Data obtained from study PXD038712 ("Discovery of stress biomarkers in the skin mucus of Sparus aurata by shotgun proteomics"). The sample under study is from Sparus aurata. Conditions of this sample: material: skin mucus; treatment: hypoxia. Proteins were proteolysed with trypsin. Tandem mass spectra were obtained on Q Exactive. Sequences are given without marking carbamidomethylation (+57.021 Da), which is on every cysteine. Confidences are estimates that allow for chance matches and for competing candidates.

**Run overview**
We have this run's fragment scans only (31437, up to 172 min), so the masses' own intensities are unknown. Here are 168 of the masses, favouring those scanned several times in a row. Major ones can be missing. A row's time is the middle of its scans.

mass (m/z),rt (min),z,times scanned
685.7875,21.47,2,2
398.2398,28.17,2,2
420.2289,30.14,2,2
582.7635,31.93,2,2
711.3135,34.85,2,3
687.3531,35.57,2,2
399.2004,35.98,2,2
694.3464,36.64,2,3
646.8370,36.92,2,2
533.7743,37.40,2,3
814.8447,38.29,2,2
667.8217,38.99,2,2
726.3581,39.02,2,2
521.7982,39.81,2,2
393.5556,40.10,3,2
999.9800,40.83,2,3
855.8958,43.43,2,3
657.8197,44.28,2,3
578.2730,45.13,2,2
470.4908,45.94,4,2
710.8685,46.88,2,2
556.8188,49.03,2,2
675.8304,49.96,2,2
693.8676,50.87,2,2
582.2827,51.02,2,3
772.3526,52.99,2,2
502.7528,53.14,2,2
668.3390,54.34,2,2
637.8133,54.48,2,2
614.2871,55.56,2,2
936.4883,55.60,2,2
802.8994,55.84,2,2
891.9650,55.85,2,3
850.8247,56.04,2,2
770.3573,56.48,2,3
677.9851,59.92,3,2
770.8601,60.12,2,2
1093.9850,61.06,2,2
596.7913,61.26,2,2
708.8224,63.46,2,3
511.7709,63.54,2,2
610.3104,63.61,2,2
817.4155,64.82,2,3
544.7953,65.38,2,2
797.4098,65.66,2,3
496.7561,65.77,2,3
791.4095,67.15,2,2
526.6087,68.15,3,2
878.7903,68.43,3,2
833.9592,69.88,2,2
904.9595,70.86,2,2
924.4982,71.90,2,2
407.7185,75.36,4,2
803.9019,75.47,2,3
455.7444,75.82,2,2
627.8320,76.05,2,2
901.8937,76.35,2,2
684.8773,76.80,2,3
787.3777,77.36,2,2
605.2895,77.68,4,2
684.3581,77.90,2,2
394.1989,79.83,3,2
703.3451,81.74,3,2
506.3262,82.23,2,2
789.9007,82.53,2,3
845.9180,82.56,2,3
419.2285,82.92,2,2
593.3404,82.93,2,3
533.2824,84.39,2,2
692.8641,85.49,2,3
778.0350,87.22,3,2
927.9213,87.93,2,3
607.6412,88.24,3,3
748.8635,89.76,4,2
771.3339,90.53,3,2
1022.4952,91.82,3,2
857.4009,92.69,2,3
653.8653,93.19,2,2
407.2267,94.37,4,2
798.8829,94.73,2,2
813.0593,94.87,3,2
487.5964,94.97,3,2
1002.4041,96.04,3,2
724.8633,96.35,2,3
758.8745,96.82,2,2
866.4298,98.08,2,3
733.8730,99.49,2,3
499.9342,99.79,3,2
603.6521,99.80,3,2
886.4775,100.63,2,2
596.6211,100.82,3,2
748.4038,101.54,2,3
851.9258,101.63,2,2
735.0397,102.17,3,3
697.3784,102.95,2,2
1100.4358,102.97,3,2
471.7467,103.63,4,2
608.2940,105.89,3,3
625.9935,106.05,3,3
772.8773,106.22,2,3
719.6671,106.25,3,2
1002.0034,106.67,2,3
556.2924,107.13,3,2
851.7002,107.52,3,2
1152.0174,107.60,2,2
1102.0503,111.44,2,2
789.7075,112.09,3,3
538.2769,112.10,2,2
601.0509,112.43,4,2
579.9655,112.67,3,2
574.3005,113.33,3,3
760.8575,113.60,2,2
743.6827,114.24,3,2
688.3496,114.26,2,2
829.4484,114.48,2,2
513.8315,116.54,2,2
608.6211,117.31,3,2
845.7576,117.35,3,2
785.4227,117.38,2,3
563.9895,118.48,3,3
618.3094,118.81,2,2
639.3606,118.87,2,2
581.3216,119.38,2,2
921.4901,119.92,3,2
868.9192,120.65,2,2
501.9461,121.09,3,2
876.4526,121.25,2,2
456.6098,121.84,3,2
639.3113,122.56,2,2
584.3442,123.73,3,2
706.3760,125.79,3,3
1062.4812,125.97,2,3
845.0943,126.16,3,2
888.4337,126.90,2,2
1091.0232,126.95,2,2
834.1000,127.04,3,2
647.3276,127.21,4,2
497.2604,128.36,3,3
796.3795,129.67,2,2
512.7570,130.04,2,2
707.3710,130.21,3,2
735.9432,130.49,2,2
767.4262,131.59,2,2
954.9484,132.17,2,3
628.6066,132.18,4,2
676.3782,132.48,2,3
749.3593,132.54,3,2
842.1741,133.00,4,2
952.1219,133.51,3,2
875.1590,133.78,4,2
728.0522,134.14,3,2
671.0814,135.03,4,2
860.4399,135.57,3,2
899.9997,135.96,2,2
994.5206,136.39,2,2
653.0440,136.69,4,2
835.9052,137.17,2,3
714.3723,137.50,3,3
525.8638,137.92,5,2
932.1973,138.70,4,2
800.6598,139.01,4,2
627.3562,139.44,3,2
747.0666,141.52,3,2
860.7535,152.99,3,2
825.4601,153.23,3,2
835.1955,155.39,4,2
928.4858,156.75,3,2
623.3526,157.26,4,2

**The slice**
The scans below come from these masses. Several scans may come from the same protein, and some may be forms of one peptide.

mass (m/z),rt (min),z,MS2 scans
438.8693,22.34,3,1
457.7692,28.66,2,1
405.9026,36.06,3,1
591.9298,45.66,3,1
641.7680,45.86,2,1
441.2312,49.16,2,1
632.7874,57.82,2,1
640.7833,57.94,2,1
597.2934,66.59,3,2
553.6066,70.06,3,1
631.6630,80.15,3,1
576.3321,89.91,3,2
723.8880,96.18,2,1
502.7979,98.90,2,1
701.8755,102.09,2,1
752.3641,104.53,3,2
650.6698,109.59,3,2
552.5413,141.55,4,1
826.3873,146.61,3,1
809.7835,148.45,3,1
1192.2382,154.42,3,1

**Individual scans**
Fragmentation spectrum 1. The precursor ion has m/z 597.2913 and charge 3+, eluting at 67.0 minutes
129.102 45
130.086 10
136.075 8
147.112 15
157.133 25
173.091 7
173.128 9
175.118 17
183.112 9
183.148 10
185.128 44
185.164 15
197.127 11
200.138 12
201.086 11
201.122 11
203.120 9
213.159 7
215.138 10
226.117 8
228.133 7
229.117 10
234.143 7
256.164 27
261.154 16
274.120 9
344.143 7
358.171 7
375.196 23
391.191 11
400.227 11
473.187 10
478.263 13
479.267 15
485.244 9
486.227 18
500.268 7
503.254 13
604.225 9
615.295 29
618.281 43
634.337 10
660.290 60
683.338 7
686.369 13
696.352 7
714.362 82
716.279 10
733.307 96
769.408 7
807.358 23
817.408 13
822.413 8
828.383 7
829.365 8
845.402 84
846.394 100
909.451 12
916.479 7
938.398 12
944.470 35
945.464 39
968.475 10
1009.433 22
Assigned peaks: y1 147.11, y2 261.15, y3 375.20, y4 503.25, y5 618.28, y6 733.31, y7 846.39, y8 945.46, b4 500.27, b5 615.30, b6 714.36, b7 845.40, b8 944.47, y1-H2O 129.10, y1-NH3 130.09, y3-NH3 358.17, y4-H2O 485.24, y4-NH3 486.23, y6-NH3 716.28, y7-NH3 829.37, b6-H2O 696.35, b7-NH3 828.38, a6 686.37, a7 817.41, a8 916.48, int. VL-CO 185.16, int. LD-CO 201.12, int. VL 213.16, int. LD 229.12, int. EDV 344.14, int. EEDV 473.19
Candidates, best first:
  KIEEDVMVLDDQNNK, 0.99

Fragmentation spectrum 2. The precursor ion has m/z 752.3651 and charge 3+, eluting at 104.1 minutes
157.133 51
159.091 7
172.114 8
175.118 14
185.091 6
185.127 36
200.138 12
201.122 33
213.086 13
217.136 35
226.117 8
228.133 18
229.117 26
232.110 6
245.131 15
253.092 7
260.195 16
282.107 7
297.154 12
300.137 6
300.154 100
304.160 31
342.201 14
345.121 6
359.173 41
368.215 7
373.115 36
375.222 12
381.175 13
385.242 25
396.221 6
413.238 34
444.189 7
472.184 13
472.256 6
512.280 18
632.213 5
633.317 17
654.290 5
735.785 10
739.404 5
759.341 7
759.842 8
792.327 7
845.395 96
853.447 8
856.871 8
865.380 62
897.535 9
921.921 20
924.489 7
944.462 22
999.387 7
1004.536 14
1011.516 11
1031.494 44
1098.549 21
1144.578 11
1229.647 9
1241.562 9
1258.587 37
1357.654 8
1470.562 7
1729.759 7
Assigned peaks: y2 260.20, y3 375.22, y4 512.28, y6 739.40, y7 853.45, y8 924.49, y9 1011.52, y10 1098.55, y11 1258.59, y12 1357.65, y13++ 759.34, y15 1729.76, y15++ 865.38, y16++ 921.92, b2 185.13, b3 300.15, b4 413.24, y11-NH3 1241.56, y15-NH3++ 856.87, a2 157.13, a4 385.24, int. PD-CO 185.09, int. NL-CO 200.14, int. LD-CO 201.12, int. PD 213.09, int. NL 228.13, int. LD 229.12, int. HD 253.09, int. LDI 342.20, int. PDC 373.12, int. PDCV 472.18, int. PDCVC 632.21, y13++ M+1 759.84
Candidates, best first:
  ALDILPDCVCSSANNLHDIK, 0.99
Probable second peptide in the scan: MINLSVPDTIDER (2+), giving y1 175.12, b2 245.13, y2 304.16, b3 359.17, b4 472.26, y5 633.32, y7 845.40, y8 944.46, y9 1031.49, y10 1144.58

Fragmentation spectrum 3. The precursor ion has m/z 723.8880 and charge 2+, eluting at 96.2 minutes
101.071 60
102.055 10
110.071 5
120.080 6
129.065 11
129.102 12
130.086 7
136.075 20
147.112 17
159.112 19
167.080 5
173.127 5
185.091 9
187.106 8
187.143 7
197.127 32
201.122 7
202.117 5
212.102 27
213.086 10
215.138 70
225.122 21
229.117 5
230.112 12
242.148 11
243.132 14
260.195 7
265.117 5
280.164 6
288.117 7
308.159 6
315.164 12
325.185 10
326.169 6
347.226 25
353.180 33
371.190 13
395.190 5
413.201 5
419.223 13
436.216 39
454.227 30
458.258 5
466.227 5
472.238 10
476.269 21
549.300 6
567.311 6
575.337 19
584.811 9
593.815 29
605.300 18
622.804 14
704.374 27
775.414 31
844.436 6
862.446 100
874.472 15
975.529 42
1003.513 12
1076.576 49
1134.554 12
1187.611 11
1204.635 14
Assigned peaks: y1 147.11, y2 260.20, y3 347.23, y4 476.27, y5 575.34, y6 704.37, y7 775.41, y8 862.45, y9 975.53, y10 1076.58, y11 1204.64, b2 243.13, b3 371.19, b4 472.24, y1-H2O 129.10, y1-NH3 130.09, y4-H2O 458.26, y8-H2O 844.44, y11-NH3 1187.61, y11-H2O++ 593.82, b2-H2O 225.12, b3-H2O 353.18, b4-H2O 454.23, b5-H2O 567.31, a1 102.06, a2 215.14, int. LS-CO 173.13, int. LS 201.12, int. QT-CO 202.12, int. QT-H2O 212.10, int. EV 229.12, int. QT 230.11, int. IQ 242.15, int. SAE 288.12, immonium Q 101.07
Candidates, best first:
  EIQTLSAEVESLK, 0.99
Probable second peptide in the scan: SVQMEGLVWGQSK (2+), giving b2 187.11, b3 315.16, y4 419.22, y5 605.30, y8 874.47, y9 1003.51, y10 1134.55

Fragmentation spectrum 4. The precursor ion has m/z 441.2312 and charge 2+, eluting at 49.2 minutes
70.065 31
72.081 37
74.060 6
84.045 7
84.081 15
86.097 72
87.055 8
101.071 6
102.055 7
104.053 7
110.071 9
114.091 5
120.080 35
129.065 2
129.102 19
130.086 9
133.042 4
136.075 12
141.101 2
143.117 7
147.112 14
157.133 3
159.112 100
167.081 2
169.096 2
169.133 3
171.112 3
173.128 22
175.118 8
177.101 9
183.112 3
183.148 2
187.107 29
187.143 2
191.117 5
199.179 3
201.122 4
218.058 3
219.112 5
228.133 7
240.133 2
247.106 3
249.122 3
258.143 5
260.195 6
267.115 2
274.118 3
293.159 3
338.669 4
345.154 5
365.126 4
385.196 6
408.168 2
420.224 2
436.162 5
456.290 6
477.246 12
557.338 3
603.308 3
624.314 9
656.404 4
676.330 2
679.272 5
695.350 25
Assigned peaks: y1 147.11, y2 260.20, y3 420.22, y4 477.25, y5 624.31, y6 695.35, b2 187.11, b3 258.14, y1-H2O 129.10, y1-NH3 130.09, b2-H2O 169.10, b3-H2O 240.13, a2 159.11, int. VA-CO 143.12, int. VA 171.11, int. AF-CO 191.12, int. GC 218.06, int. AF 219.11, int. FGC 365.13, int. AFGC 436.16, immonium V 72.08, immonium K-NH3 84.08, immonium L/I 86.10, immonium F 120.08, immonium C(cam) 133.04
Candidates, best first:
  SVAFGCIK, 0.99

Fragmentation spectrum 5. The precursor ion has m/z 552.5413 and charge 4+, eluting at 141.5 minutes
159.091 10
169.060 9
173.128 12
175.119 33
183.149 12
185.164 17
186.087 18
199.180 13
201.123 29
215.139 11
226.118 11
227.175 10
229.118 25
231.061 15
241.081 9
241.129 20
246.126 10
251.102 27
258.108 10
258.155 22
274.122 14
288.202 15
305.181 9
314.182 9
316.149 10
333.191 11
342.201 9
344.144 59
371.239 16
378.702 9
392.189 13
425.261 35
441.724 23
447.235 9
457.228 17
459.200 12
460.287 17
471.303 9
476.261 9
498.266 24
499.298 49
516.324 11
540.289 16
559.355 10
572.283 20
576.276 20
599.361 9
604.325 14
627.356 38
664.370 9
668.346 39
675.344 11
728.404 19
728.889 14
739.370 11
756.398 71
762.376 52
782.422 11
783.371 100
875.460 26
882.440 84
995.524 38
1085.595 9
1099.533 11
Assigned peaks: y1 175.12, y2 288.20, y3 425.26, y4 540.29, y5 668.35, y6 783.37, y6++ 392.19, y7 882.44, y7++ 441.72, y8 995.52, y8++ 498.27, b2 258.16, b3 371.24, b4 499.30, b5 627.36, b5++ 314.18, b6 756.40, b6++ 378.70, b9 1099.53, b2-NH3 241.13, b6-NH3 739.37, a4 471.30, a5 599.36, a6 728.40, int. LL-CO 199.18, int. LD-CO 201.12, int. LL 227.18, int. LD 229.12, int. DD 231.06, int. QE 258.11, int. DLL 342.20, int. LDD 344.14, int. LDDL 457.23
Candidates, best first:
  TRLQQELDDLLVDQDHLR, 0.99

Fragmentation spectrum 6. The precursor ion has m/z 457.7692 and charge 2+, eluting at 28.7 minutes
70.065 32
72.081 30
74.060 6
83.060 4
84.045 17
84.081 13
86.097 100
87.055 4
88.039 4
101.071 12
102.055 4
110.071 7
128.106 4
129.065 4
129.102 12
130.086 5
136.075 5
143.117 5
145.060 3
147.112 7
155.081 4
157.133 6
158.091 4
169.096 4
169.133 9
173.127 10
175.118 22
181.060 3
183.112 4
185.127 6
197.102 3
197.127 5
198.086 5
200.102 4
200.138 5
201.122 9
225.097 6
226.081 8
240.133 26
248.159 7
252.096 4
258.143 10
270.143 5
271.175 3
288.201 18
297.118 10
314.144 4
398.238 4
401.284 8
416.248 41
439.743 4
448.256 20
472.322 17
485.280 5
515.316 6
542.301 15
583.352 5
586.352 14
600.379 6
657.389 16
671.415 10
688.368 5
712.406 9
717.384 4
Assigned peaks: y1 147.11, y2 248.16, y4 416.25, y5 515.32, y6 586.35, y7 657.39, b2 145.06, b3 258.14, y1-H2O 129.10, y1-NH3 130.09, y4-H2O 398.24, b3-H2O 240.13, int. LA-CO 157.13, int. PA 169.10, int. VP-CO 169.13, int. SL-CO 173.13, int. SL-H2O 183.11, int. LA 185.13, int. VP 197.13, int. SL 201.12, int. PAT 270.14, immonium P 70.07, immonium V 72.08, immonium T 74.06, immonium K-NH3 84.08, immonium L/I 86.10
Candidates, best first:
  GSLAAVPATK, 0.99

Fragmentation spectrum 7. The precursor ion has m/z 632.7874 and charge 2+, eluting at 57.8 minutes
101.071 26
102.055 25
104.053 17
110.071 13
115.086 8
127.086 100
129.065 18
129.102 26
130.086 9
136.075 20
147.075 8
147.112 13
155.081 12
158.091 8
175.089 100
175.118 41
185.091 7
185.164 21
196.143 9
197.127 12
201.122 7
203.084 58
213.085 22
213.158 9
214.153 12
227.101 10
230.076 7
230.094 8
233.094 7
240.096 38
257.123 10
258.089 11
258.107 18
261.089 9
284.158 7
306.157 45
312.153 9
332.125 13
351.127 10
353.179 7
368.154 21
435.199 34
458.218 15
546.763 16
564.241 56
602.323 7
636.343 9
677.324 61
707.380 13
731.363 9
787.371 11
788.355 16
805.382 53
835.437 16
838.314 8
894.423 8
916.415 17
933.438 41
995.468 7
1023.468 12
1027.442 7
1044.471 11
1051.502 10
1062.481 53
Assigned peaks: y1 175.12, y2 306.16, y3 435.20, y4 564.24, y5 677.32, y6 805.38, y7 933.44, y8 1062.48, b2 203.08, b3 332.13, y1-NH3 158.09, y6-H2O 787.37, y6-NH3 788.36, y7-NH3 916.42, y7-H2O++ 458.22, y8-H2O 1044.47, a2 175.09, int. ME-CO 233.09, int. EQ-H2O 240.10, int. QQ 257.12, int. EQ 258.11, int. ME 261.09, immonium Q 101.07, immonium E 102.06, immonium M 104.05
Candidates, best first:
  AMEQQLEEMR, 0.99

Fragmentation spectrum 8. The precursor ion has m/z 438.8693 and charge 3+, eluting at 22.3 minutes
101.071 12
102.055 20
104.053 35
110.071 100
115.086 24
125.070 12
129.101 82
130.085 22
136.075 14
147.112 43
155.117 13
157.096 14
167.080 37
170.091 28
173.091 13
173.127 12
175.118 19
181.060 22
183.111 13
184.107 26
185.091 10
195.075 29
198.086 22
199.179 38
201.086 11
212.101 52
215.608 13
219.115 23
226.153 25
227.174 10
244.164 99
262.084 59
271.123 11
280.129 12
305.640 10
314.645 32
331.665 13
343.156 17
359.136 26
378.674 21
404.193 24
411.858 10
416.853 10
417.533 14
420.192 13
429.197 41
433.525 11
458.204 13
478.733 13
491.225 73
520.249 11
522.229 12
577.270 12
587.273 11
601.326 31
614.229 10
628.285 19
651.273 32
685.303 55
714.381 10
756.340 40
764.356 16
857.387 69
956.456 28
Assigned peaks: none made
Candidates, best first: unknown

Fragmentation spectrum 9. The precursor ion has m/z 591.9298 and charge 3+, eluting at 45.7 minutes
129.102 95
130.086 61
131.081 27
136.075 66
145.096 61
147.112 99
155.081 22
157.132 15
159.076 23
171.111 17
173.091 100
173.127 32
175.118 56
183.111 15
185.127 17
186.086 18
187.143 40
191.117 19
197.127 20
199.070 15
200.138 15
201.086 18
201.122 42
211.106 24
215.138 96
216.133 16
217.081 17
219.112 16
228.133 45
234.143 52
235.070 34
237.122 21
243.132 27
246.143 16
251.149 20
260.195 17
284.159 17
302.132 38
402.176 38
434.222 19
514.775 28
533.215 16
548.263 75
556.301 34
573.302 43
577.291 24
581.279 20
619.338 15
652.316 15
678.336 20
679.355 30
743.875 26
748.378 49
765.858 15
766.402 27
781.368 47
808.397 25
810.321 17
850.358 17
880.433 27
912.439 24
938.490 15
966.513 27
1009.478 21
Assigned peaks: y1 147.11, y2 234.14, y4 434.22, y5 548.26, y7 748.38, b3 402.18, b4 533.22, b6 810.32, y1-H2O 129.10, y1-NH3 130.09, y2-H2O 216.13, y3-H2O++ 173.09, a2 237.12, immonium Y 136.08
Candidates, best first:
  TYHMYNTDSINAESK, 0.99

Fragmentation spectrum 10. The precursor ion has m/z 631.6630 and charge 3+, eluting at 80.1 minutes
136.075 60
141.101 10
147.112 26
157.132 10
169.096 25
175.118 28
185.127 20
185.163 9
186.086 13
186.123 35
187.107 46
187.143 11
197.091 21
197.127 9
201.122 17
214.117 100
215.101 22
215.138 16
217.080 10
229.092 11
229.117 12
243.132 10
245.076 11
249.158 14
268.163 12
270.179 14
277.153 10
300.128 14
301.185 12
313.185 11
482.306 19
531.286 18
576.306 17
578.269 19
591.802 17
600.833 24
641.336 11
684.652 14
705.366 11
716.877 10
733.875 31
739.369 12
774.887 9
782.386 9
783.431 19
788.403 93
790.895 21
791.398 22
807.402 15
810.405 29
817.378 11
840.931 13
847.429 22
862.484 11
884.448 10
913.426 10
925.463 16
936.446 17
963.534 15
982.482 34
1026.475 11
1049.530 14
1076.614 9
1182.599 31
Assigned peaks: y1 175.12, y6 578.27, y8 788.40, y9 925.46, y10 982.48, y12 1182.60, y12++ 591.80, y13++ 641.34, y15++ 705.37, y16++ 733.88, y17++ 790.90, b2 214.12, b3 313.19, y17-NH3++ 782.39, b2-NH3 197.09, a2 186.12, int. GGA 186.09, int. NGG 229.09, int. PIG 268.16, int. NGGA 300.13, y17++ M+1 791.40
Candidates, best first:
  VNVNGGAVSLGHPIGMSGAR, 0.99

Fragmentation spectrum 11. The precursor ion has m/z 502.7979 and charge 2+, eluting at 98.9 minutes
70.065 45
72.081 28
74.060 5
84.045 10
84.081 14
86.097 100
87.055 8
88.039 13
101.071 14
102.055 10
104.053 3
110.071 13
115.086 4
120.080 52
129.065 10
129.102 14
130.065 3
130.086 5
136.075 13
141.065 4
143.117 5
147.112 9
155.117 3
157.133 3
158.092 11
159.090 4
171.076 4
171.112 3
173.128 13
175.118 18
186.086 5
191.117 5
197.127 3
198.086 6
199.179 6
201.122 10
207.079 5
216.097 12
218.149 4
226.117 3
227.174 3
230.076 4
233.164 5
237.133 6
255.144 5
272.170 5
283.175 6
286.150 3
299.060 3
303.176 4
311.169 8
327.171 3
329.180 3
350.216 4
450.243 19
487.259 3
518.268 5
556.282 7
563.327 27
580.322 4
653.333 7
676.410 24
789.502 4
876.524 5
Assigned peaks: y1 175.12, y2 303.18, y3 450.24, y4 563.33, y5 676.41, y7 876.52, b2 129.07, b3 216.10, b4 329.18, y1-NH3 158.09, y2-NH3 286.15, b3-H2O 198.09, b4-H2O 311.17, a2 101.07, int. SL-CO 173.13, int. LL-CO 199.18, int. SL 201.12, int. LL 227.17, immonium Q-NH3 84.05, immonium L/I 86.10, immonium F 120.08
Candidates, best first:
  GASLLLFQR, 0.99

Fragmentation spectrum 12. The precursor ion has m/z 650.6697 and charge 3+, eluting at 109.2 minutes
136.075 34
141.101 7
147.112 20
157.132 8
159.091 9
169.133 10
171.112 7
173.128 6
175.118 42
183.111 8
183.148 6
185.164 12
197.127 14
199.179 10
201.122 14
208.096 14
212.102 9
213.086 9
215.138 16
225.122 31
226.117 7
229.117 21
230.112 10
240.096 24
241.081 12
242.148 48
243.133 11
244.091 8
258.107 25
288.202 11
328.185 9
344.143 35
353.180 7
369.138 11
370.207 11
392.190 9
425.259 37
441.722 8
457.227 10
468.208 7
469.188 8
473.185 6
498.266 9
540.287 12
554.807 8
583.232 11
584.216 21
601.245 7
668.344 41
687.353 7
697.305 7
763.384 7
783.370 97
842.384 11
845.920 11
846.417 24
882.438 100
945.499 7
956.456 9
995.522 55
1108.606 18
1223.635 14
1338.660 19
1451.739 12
Relative to scan 5, the neutral mass is about 257.15 Da lighter. The peaks in common include scan 5's y4, y5, y6, y6++, y7, y7++, y8 and y8++. Moved by the same mass: scan 5's b4 to 242.15 (b2 here), b5 to 370.21 (b3 here), b9 to 842.38 (b7 here).
Assigned peaks: y1 175.12, y2 288.20, y3 425.26, y4 540.29, y5 668.34, y6 783.37, y6++ 392.19, y7 882.44, y7++ 441.72, y8 995.52, y8++ 498.27, y9 1108.61, y9++ 554.81, y10 1223.64, y11 1338.66, y12 1451.74, b2 242.15, b3 370.21, b7 842.38, y14-H2O++ 845.92, y14-NH3++ 846.42, b2-NH3 225.12, b3-NH3 353.18, int. LD-CO 201.12, int. EL-CO 215.14, int. LD 229.12, int. QE-CO 230.11, int. QE-H2O 240.10, int. EL 243.13, int. DQ 244.09, int. QE 258.11, int. LVD 328.19, int. LDD 344.14, int. LDDL 457.23, int. ELDD 473.19
Candidates, best first:
  LQQELDDLLVDQDHLR, 0.99

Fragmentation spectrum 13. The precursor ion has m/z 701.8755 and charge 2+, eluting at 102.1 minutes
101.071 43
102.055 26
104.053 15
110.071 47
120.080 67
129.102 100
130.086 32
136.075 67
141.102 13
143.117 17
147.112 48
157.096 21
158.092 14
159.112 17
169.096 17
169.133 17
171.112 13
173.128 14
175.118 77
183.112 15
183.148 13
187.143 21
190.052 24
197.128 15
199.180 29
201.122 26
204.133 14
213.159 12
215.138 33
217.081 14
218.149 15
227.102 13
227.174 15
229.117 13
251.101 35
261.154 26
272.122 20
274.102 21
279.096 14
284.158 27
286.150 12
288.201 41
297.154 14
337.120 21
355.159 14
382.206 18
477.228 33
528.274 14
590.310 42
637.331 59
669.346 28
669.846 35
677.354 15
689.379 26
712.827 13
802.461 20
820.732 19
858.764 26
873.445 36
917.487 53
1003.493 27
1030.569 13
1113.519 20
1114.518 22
Assigned peaks: y1 147.11, y2 261.15, y4 477.23, y5 590.31, y6 689.38, y7 802.46, y8 917.49, y9 1030.57, b2 157.10, b3 272.12, y1-NH3 130.09, b4-H2O 355.16, a2 129.10, int. GDT 274.10, immonium E 102.06
Candidates, best first:
  VGDTLDLVLSENK, 0.99

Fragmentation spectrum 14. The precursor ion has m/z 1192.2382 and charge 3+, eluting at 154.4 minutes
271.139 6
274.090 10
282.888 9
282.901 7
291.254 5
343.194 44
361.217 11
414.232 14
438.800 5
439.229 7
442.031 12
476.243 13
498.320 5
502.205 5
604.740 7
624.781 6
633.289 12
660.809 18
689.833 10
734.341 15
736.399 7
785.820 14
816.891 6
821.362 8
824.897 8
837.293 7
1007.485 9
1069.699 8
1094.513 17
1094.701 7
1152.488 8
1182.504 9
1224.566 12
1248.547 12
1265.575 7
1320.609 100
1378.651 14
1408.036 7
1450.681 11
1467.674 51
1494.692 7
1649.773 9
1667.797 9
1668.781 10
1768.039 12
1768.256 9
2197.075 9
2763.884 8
Assigned peaks: y3 361.22, y4 476.24, y9 1007.49, y10 1094.51, y12 1320.61, y12++ 660.81, y13 1467.67, y13++ 734.34, y15 1667.80, b10 1152.49, b11 1265.58, b12 1378.65, y15-H2O 1649.77, b7-NH3 837.29, b11-NH3 1248.55, int. AQA 271.14
Candidates, best first:
  QYGNEDFLANLIAQACVSIFPESGNFNVDSVR, 0.90

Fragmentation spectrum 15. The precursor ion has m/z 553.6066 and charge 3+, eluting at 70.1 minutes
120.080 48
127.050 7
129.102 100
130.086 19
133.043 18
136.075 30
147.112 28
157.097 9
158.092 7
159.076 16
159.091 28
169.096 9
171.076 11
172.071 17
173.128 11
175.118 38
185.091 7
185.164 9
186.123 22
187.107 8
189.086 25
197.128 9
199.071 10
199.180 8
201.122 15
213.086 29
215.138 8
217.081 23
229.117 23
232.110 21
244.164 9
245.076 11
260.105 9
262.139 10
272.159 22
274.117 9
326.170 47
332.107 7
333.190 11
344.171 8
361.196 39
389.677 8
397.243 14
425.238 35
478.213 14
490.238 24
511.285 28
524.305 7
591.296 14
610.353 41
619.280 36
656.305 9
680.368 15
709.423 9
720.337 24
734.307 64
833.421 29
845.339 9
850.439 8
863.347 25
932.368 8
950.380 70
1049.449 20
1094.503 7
Assigned peaks: y1 175.12, y2 361.20, y3 490.24, y4 619.28, y5 734.31, y6 863.35, y7 950.38, y8 1049.45, b2 186.12, b5 511.29, b6 610.35, b7 709.42, y1-NH3 158.09, y2-NH3 344.17, y6-H2O 845.34, y7-H2O 932.37, b2-NH3 169.10, int. PDL 326.17, int. SED 332.11, int. PDLV 425.24, int. PDLVV 524.31, immonium W 159.09
Candidates, best first:
  GKPDLVVSEDEEWR, 0.99
Probable second peptide in the scan: TGLLEISEDK (2+), giving y1 147.11, b2 159.08, y2 262.14, b3 272.16, y4 478.21, y5 591.30, y6 720.34, y7 833.42

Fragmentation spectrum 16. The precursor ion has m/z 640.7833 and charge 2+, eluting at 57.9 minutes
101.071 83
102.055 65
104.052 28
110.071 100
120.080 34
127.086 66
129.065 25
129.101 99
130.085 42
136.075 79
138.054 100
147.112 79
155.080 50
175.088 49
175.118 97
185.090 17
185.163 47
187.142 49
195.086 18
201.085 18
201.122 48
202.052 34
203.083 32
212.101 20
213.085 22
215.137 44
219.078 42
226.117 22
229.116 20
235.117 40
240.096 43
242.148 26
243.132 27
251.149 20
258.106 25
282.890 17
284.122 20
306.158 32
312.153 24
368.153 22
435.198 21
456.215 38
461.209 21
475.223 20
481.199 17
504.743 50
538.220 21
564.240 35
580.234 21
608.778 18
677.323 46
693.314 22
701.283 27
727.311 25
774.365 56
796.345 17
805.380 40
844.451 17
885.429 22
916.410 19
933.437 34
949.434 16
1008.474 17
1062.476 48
Against scan 7, the neutral mass is about 15.99 Da heavier. Recurring here: scan 7's y1, y2, y3, y4, y5, y6, y7 and y8. Moved by the same mass: that scan's b2 to 219.08.
Assigned peaks: y1 175.12, y2 306.16, y3 435.20, y4 564.24, y5 677.32, y6 805.38, y7 933.44, y8 1062.48, b2 219.08, y7-NH3 916.41, b2-CH4SO 155.08, b3-CH4SO 284.12, p-CH4SO++ 608.78, immonium Q 101.07, immonium E 102.06, immonium M 104.05
Candidates, best first:
  AM(ox)EQQLEEMR, 0.99

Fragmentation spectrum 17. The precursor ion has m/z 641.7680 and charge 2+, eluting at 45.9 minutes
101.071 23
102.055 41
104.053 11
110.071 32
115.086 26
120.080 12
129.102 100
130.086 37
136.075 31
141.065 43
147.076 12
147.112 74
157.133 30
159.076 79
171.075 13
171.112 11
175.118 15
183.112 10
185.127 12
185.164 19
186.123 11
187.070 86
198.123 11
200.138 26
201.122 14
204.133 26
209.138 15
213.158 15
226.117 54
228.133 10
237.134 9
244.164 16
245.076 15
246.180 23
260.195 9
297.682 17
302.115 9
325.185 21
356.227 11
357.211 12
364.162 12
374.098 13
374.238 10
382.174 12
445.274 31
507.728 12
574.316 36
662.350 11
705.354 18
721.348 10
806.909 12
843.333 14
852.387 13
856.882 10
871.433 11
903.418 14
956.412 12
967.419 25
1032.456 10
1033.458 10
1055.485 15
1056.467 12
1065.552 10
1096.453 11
Assigned peaks: y1 147.11, y2 246.18, y3 374.24, y4 445.27, y5 574.32, y6 705.35, y7 852.39, y8 967.42, y9 1096.45, b2 187.07, y1-H2O 129.10, y1-NH3 130.09, y3-H2O 356.23, y3-NH3 357.21, y8-CH4SO 903.42, y9-CH4SO 1032.46, a2 159.08, immonium Q 101.07, immonium E 102.06, immonium M 104.05, y9-CH4SO M+1 1033.46
Candidates, best first:
  GEEDM(ox)MEAQVK, 0.60
  GEEDMM(ox)EAQVK, 0.35
The doubt is over which residue is modified.

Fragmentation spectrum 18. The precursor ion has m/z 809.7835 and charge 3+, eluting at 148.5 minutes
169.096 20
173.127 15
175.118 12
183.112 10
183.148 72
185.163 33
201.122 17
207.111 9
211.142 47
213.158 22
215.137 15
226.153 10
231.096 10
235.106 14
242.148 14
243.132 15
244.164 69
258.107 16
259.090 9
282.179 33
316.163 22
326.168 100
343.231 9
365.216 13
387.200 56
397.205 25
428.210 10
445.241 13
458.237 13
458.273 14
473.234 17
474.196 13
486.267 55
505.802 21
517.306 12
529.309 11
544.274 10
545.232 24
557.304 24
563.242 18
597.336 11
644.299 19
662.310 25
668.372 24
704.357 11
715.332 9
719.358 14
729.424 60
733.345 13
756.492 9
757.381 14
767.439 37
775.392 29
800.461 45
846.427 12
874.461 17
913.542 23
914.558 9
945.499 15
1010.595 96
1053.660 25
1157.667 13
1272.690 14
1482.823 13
Assigned peaks: y2 244.16, y3 343.23, y7 729.42, y7++ 365.22, y8 800.46, y9 913.54, y10 1010.60, y10++ 505.80, y11 1157.67, y12 1272.69, y14 1482.82, b2 213.16, b7 704.36, b8 775.39, b9 874.46, b10 945.50, y2-H2O 226.15, b3-H2O 282.18, b8-H2O 757.38, a2 185.16, int. AAV 242.15, int. ADA 258.11, int. PAF 316.16, int. PID 326.17, int. APAF 387.20, int. APID 397.21, int. PIDF 473.23, int. PAFAV 486.27, int. PIAPAF 597.34
Candidates, best first:
  IVSFADAAVAPIDFPIAPAFAVPK, 0.99

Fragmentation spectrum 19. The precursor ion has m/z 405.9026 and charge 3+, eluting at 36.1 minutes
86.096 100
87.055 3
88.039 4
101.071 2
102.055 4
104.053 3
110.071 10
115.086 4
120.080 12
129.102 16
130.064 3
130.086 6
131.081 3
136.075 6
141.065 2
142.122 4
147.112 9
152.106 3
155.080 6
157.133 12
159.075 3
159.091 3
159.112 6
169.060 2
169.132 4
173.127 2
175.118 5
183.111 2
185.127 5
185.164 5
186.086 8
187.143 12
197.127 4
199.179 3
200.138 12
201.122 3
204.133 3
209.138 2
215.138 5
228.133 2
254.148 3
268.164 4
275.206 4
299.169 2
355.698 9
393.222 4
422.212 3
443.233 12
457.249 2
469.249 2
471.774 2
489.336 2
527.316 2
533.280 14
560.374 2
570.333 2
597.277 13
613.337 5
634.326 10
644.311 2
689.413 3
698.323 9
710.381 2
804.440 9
Assigned peaks: y1 147.11, y2 275.21, y4 489.34, y5 560.37, y6 689.41, y7 804.44, b2 185.13, b3 299.17, y1-H2O 129.10, y1-NH3 130.09, a2 157.13, immonium L/I 86.10, immonium N 87.06, immonium D 88.04, immonium E 102.06
Candidates, best first:
  LANIDEATLKK, 0.99

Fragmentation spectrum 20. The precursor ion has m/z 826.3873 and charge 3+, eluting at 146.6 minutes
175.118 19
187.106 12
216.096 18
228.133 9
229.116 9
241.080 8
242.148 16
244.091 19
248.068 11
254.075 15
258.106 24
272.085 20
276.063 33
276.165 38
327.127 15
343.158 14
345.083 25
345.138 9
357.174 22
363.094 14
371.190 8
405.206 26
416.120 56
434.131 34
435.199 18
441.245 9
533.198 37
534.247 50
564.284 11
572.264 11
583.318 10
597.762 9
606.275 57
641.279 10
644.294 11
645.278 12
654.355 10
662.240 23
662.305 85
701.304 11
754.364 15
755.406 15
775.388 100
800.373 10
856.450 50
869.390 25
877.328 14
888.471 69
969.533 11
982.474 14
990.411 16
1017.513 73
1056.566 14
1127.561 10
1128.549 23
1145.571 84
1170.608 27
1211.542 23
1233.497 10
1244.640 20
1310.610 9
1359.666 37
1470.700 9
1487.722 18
Assigned peaks: y1 175.12, y2 276.17, y3 405.21, y4 534.25, y5 662.31, y6 775.39, y7 888.47, y8 1017.51, y9 1145.57, y10 1244.64, y11 1359.67, y12 1487.72, b2 276.06, b3 363.09, b4 434.13, b5 533.20, b6 662.24, b8 877.33, b9 990.41, b11 1233.50, y5-H2O 644.29, y5-NH3 645.28, y9-H2O 1127.56, y9-NH3 1128.55, y9-H2O++ 564.28, y12-NH3 1470.70, b3-H2O 345.08, b4-H2O 416.12, a2 248.07, int. SQ 216.10, int. VQ 228.13, int. VE 229.12, int. QL 242.15, int. QD 244.09, int. QE 258.11, int. ESQ-H2O 327.13, int. QDV 343.16, int. ESQ 345.14, int. LQD 357.17, int. QEL 371.19
Candidates, best first:
  DCSAVESQLQDVQELLQEETR, 0.99

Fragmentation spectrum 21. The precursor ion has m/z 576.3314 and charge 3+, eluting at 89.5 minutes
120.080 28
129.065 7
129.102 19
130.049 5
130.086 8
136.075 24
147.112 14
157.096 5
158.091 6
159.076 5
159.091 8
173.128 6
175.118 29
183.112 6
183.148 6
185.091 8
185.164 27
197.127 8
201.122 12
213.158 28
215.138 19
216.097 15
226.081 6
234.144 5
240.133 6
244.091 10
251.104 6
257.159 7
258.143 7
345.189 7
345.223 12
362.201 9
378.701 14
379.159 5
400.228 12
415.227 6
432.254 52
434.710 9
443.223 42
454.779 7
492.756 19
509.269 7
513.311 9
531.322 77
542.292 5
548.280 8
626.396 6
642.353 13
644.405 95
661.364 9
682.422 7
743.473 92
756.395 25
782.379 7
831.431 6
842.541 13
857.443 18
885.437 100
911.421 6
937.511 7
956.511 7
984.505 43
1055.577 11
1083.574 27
Assigned peaks: y1 175.12, y3 345.22, y4 432.25, y5 531.32, y6 644.41, y7 743.47, y8 842.54, b3 345.19, b6 642.35, b7 756.40, b7++ 378.70, b8 885.44, b8++ 443.22, b9 984.51, b9++ 492.76, b10 1083.57, b10++ 542.29, y1-NH3 158.09, y2-NH3 257.16, y4-NH3 415.23, y5-H2O 513.31, y6-H2O 626.40, b8-NH3++ 434.71, a8 857.44, a9 956.51, a10 1055.58, int. PS-CO 157.10, int. SA 159.08, int. SL-CO 173.13, int. SL-H2O 183.11, int. PS 185.09, int. VI-CO 185.16, int. SL 201.12, int. VI 213.16, int. NE-CO 216.10, int. NE-H2O 226.08, int. VSA-H2O 240.13, int. NE 244.09, int. VSA 258.14
Candidates, best first:
  TSRPSLNEVVIVSAVR, 0.99

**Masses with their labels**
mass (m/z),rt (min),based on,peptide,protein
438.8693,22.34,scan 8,not assigned,-
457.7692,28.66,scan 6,GSLAAVPATK,ACAT1
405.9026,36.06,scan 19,LANIDEATLKK,RARS1
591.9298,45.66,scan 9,TYHMYNTDSINAESK,SRGAP2C
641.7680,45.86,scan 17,GEEDM(ox)MEAQVK (site uncertain),CCT8
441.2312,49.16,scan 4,SVAFGCIK,RARS1
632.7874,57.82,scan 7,AMEQQLEEMR,MYH9
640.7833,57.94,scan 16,AM(ox)EQQLEEMR,MYH9
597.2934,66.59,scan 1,KIEEDVMVLDDQNNK,MYH9
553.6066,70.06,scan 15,GKPDLVVSEDEEWR,ACAT1
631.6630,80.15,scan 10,VNVNGGAVSLGHPIGMSGAR,ACAT1
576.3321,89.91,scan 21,TSRPSLNEVVIVSAVR,ACAT1
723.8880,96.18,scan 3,EIQTLSAEVESLK,RARS1
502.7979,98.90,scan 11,GASLLLFQR,SRGAP2C
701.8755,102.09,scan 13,VGDTLDLVLSENK,MTRES1
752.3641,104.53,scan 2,ALDILPDCVCSSANNLHDIK,CCT8
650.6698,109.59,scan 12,LQQELDDLLVDQDHLR,MYH9
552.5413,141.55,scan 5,TRLQQELDDLLVDQDHLR,MYH9
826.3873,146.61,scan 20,DCSAVESQLQDVQELLQEETR,MYH9
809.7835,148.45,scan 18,IVSFADAAVAPIDFPIAPAFAVPK,ACAT1
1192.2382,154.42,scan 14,QYGNEDFLANLIAQACVSIFPESGNFNVDSVR,CCT8

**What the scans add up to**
- Scans 1, 5, 7, 12, 16 and 20: 5 peptides of Myosin-9 (MYH9, A0A671YF98). These scans cover residues 984-998, 1306-1326, 1420-1437 and 1533-1542 of its 1961 residues.
- Scans 2, 14 and 17: 3 peptides of T-complex protein 1 subunit theta (CCT8, A0A671WRU4). These scans cover residues 139-158, 172-203 and 271-281 of its 557 residues.
- Scans 3, 4 and 19: 3 peptides of Arginine--tRNA ligase, cytoplasmic (RARS1, A0A671U902). These scans cover residues 26-38, 505-512 and 555-565 of its 668 residues.
- Scans 6, 10, 15, 18 and 21: 5 peptides of acetyl-CoA C-acetyltransferase (ACAT1, A0A671W2S9). These scans cover residues 27-42, 50-59, 237-250, 305-328 and 367-386 of its 420 residues.
- Scans 9 and 11: 2 peptides of SLIT-ROBO Rho GTPase-activating protein 2 (SRGAP2C, A0A671UXZ9). These scans cover residues 166-180 and 759-767 of its 1139 residues.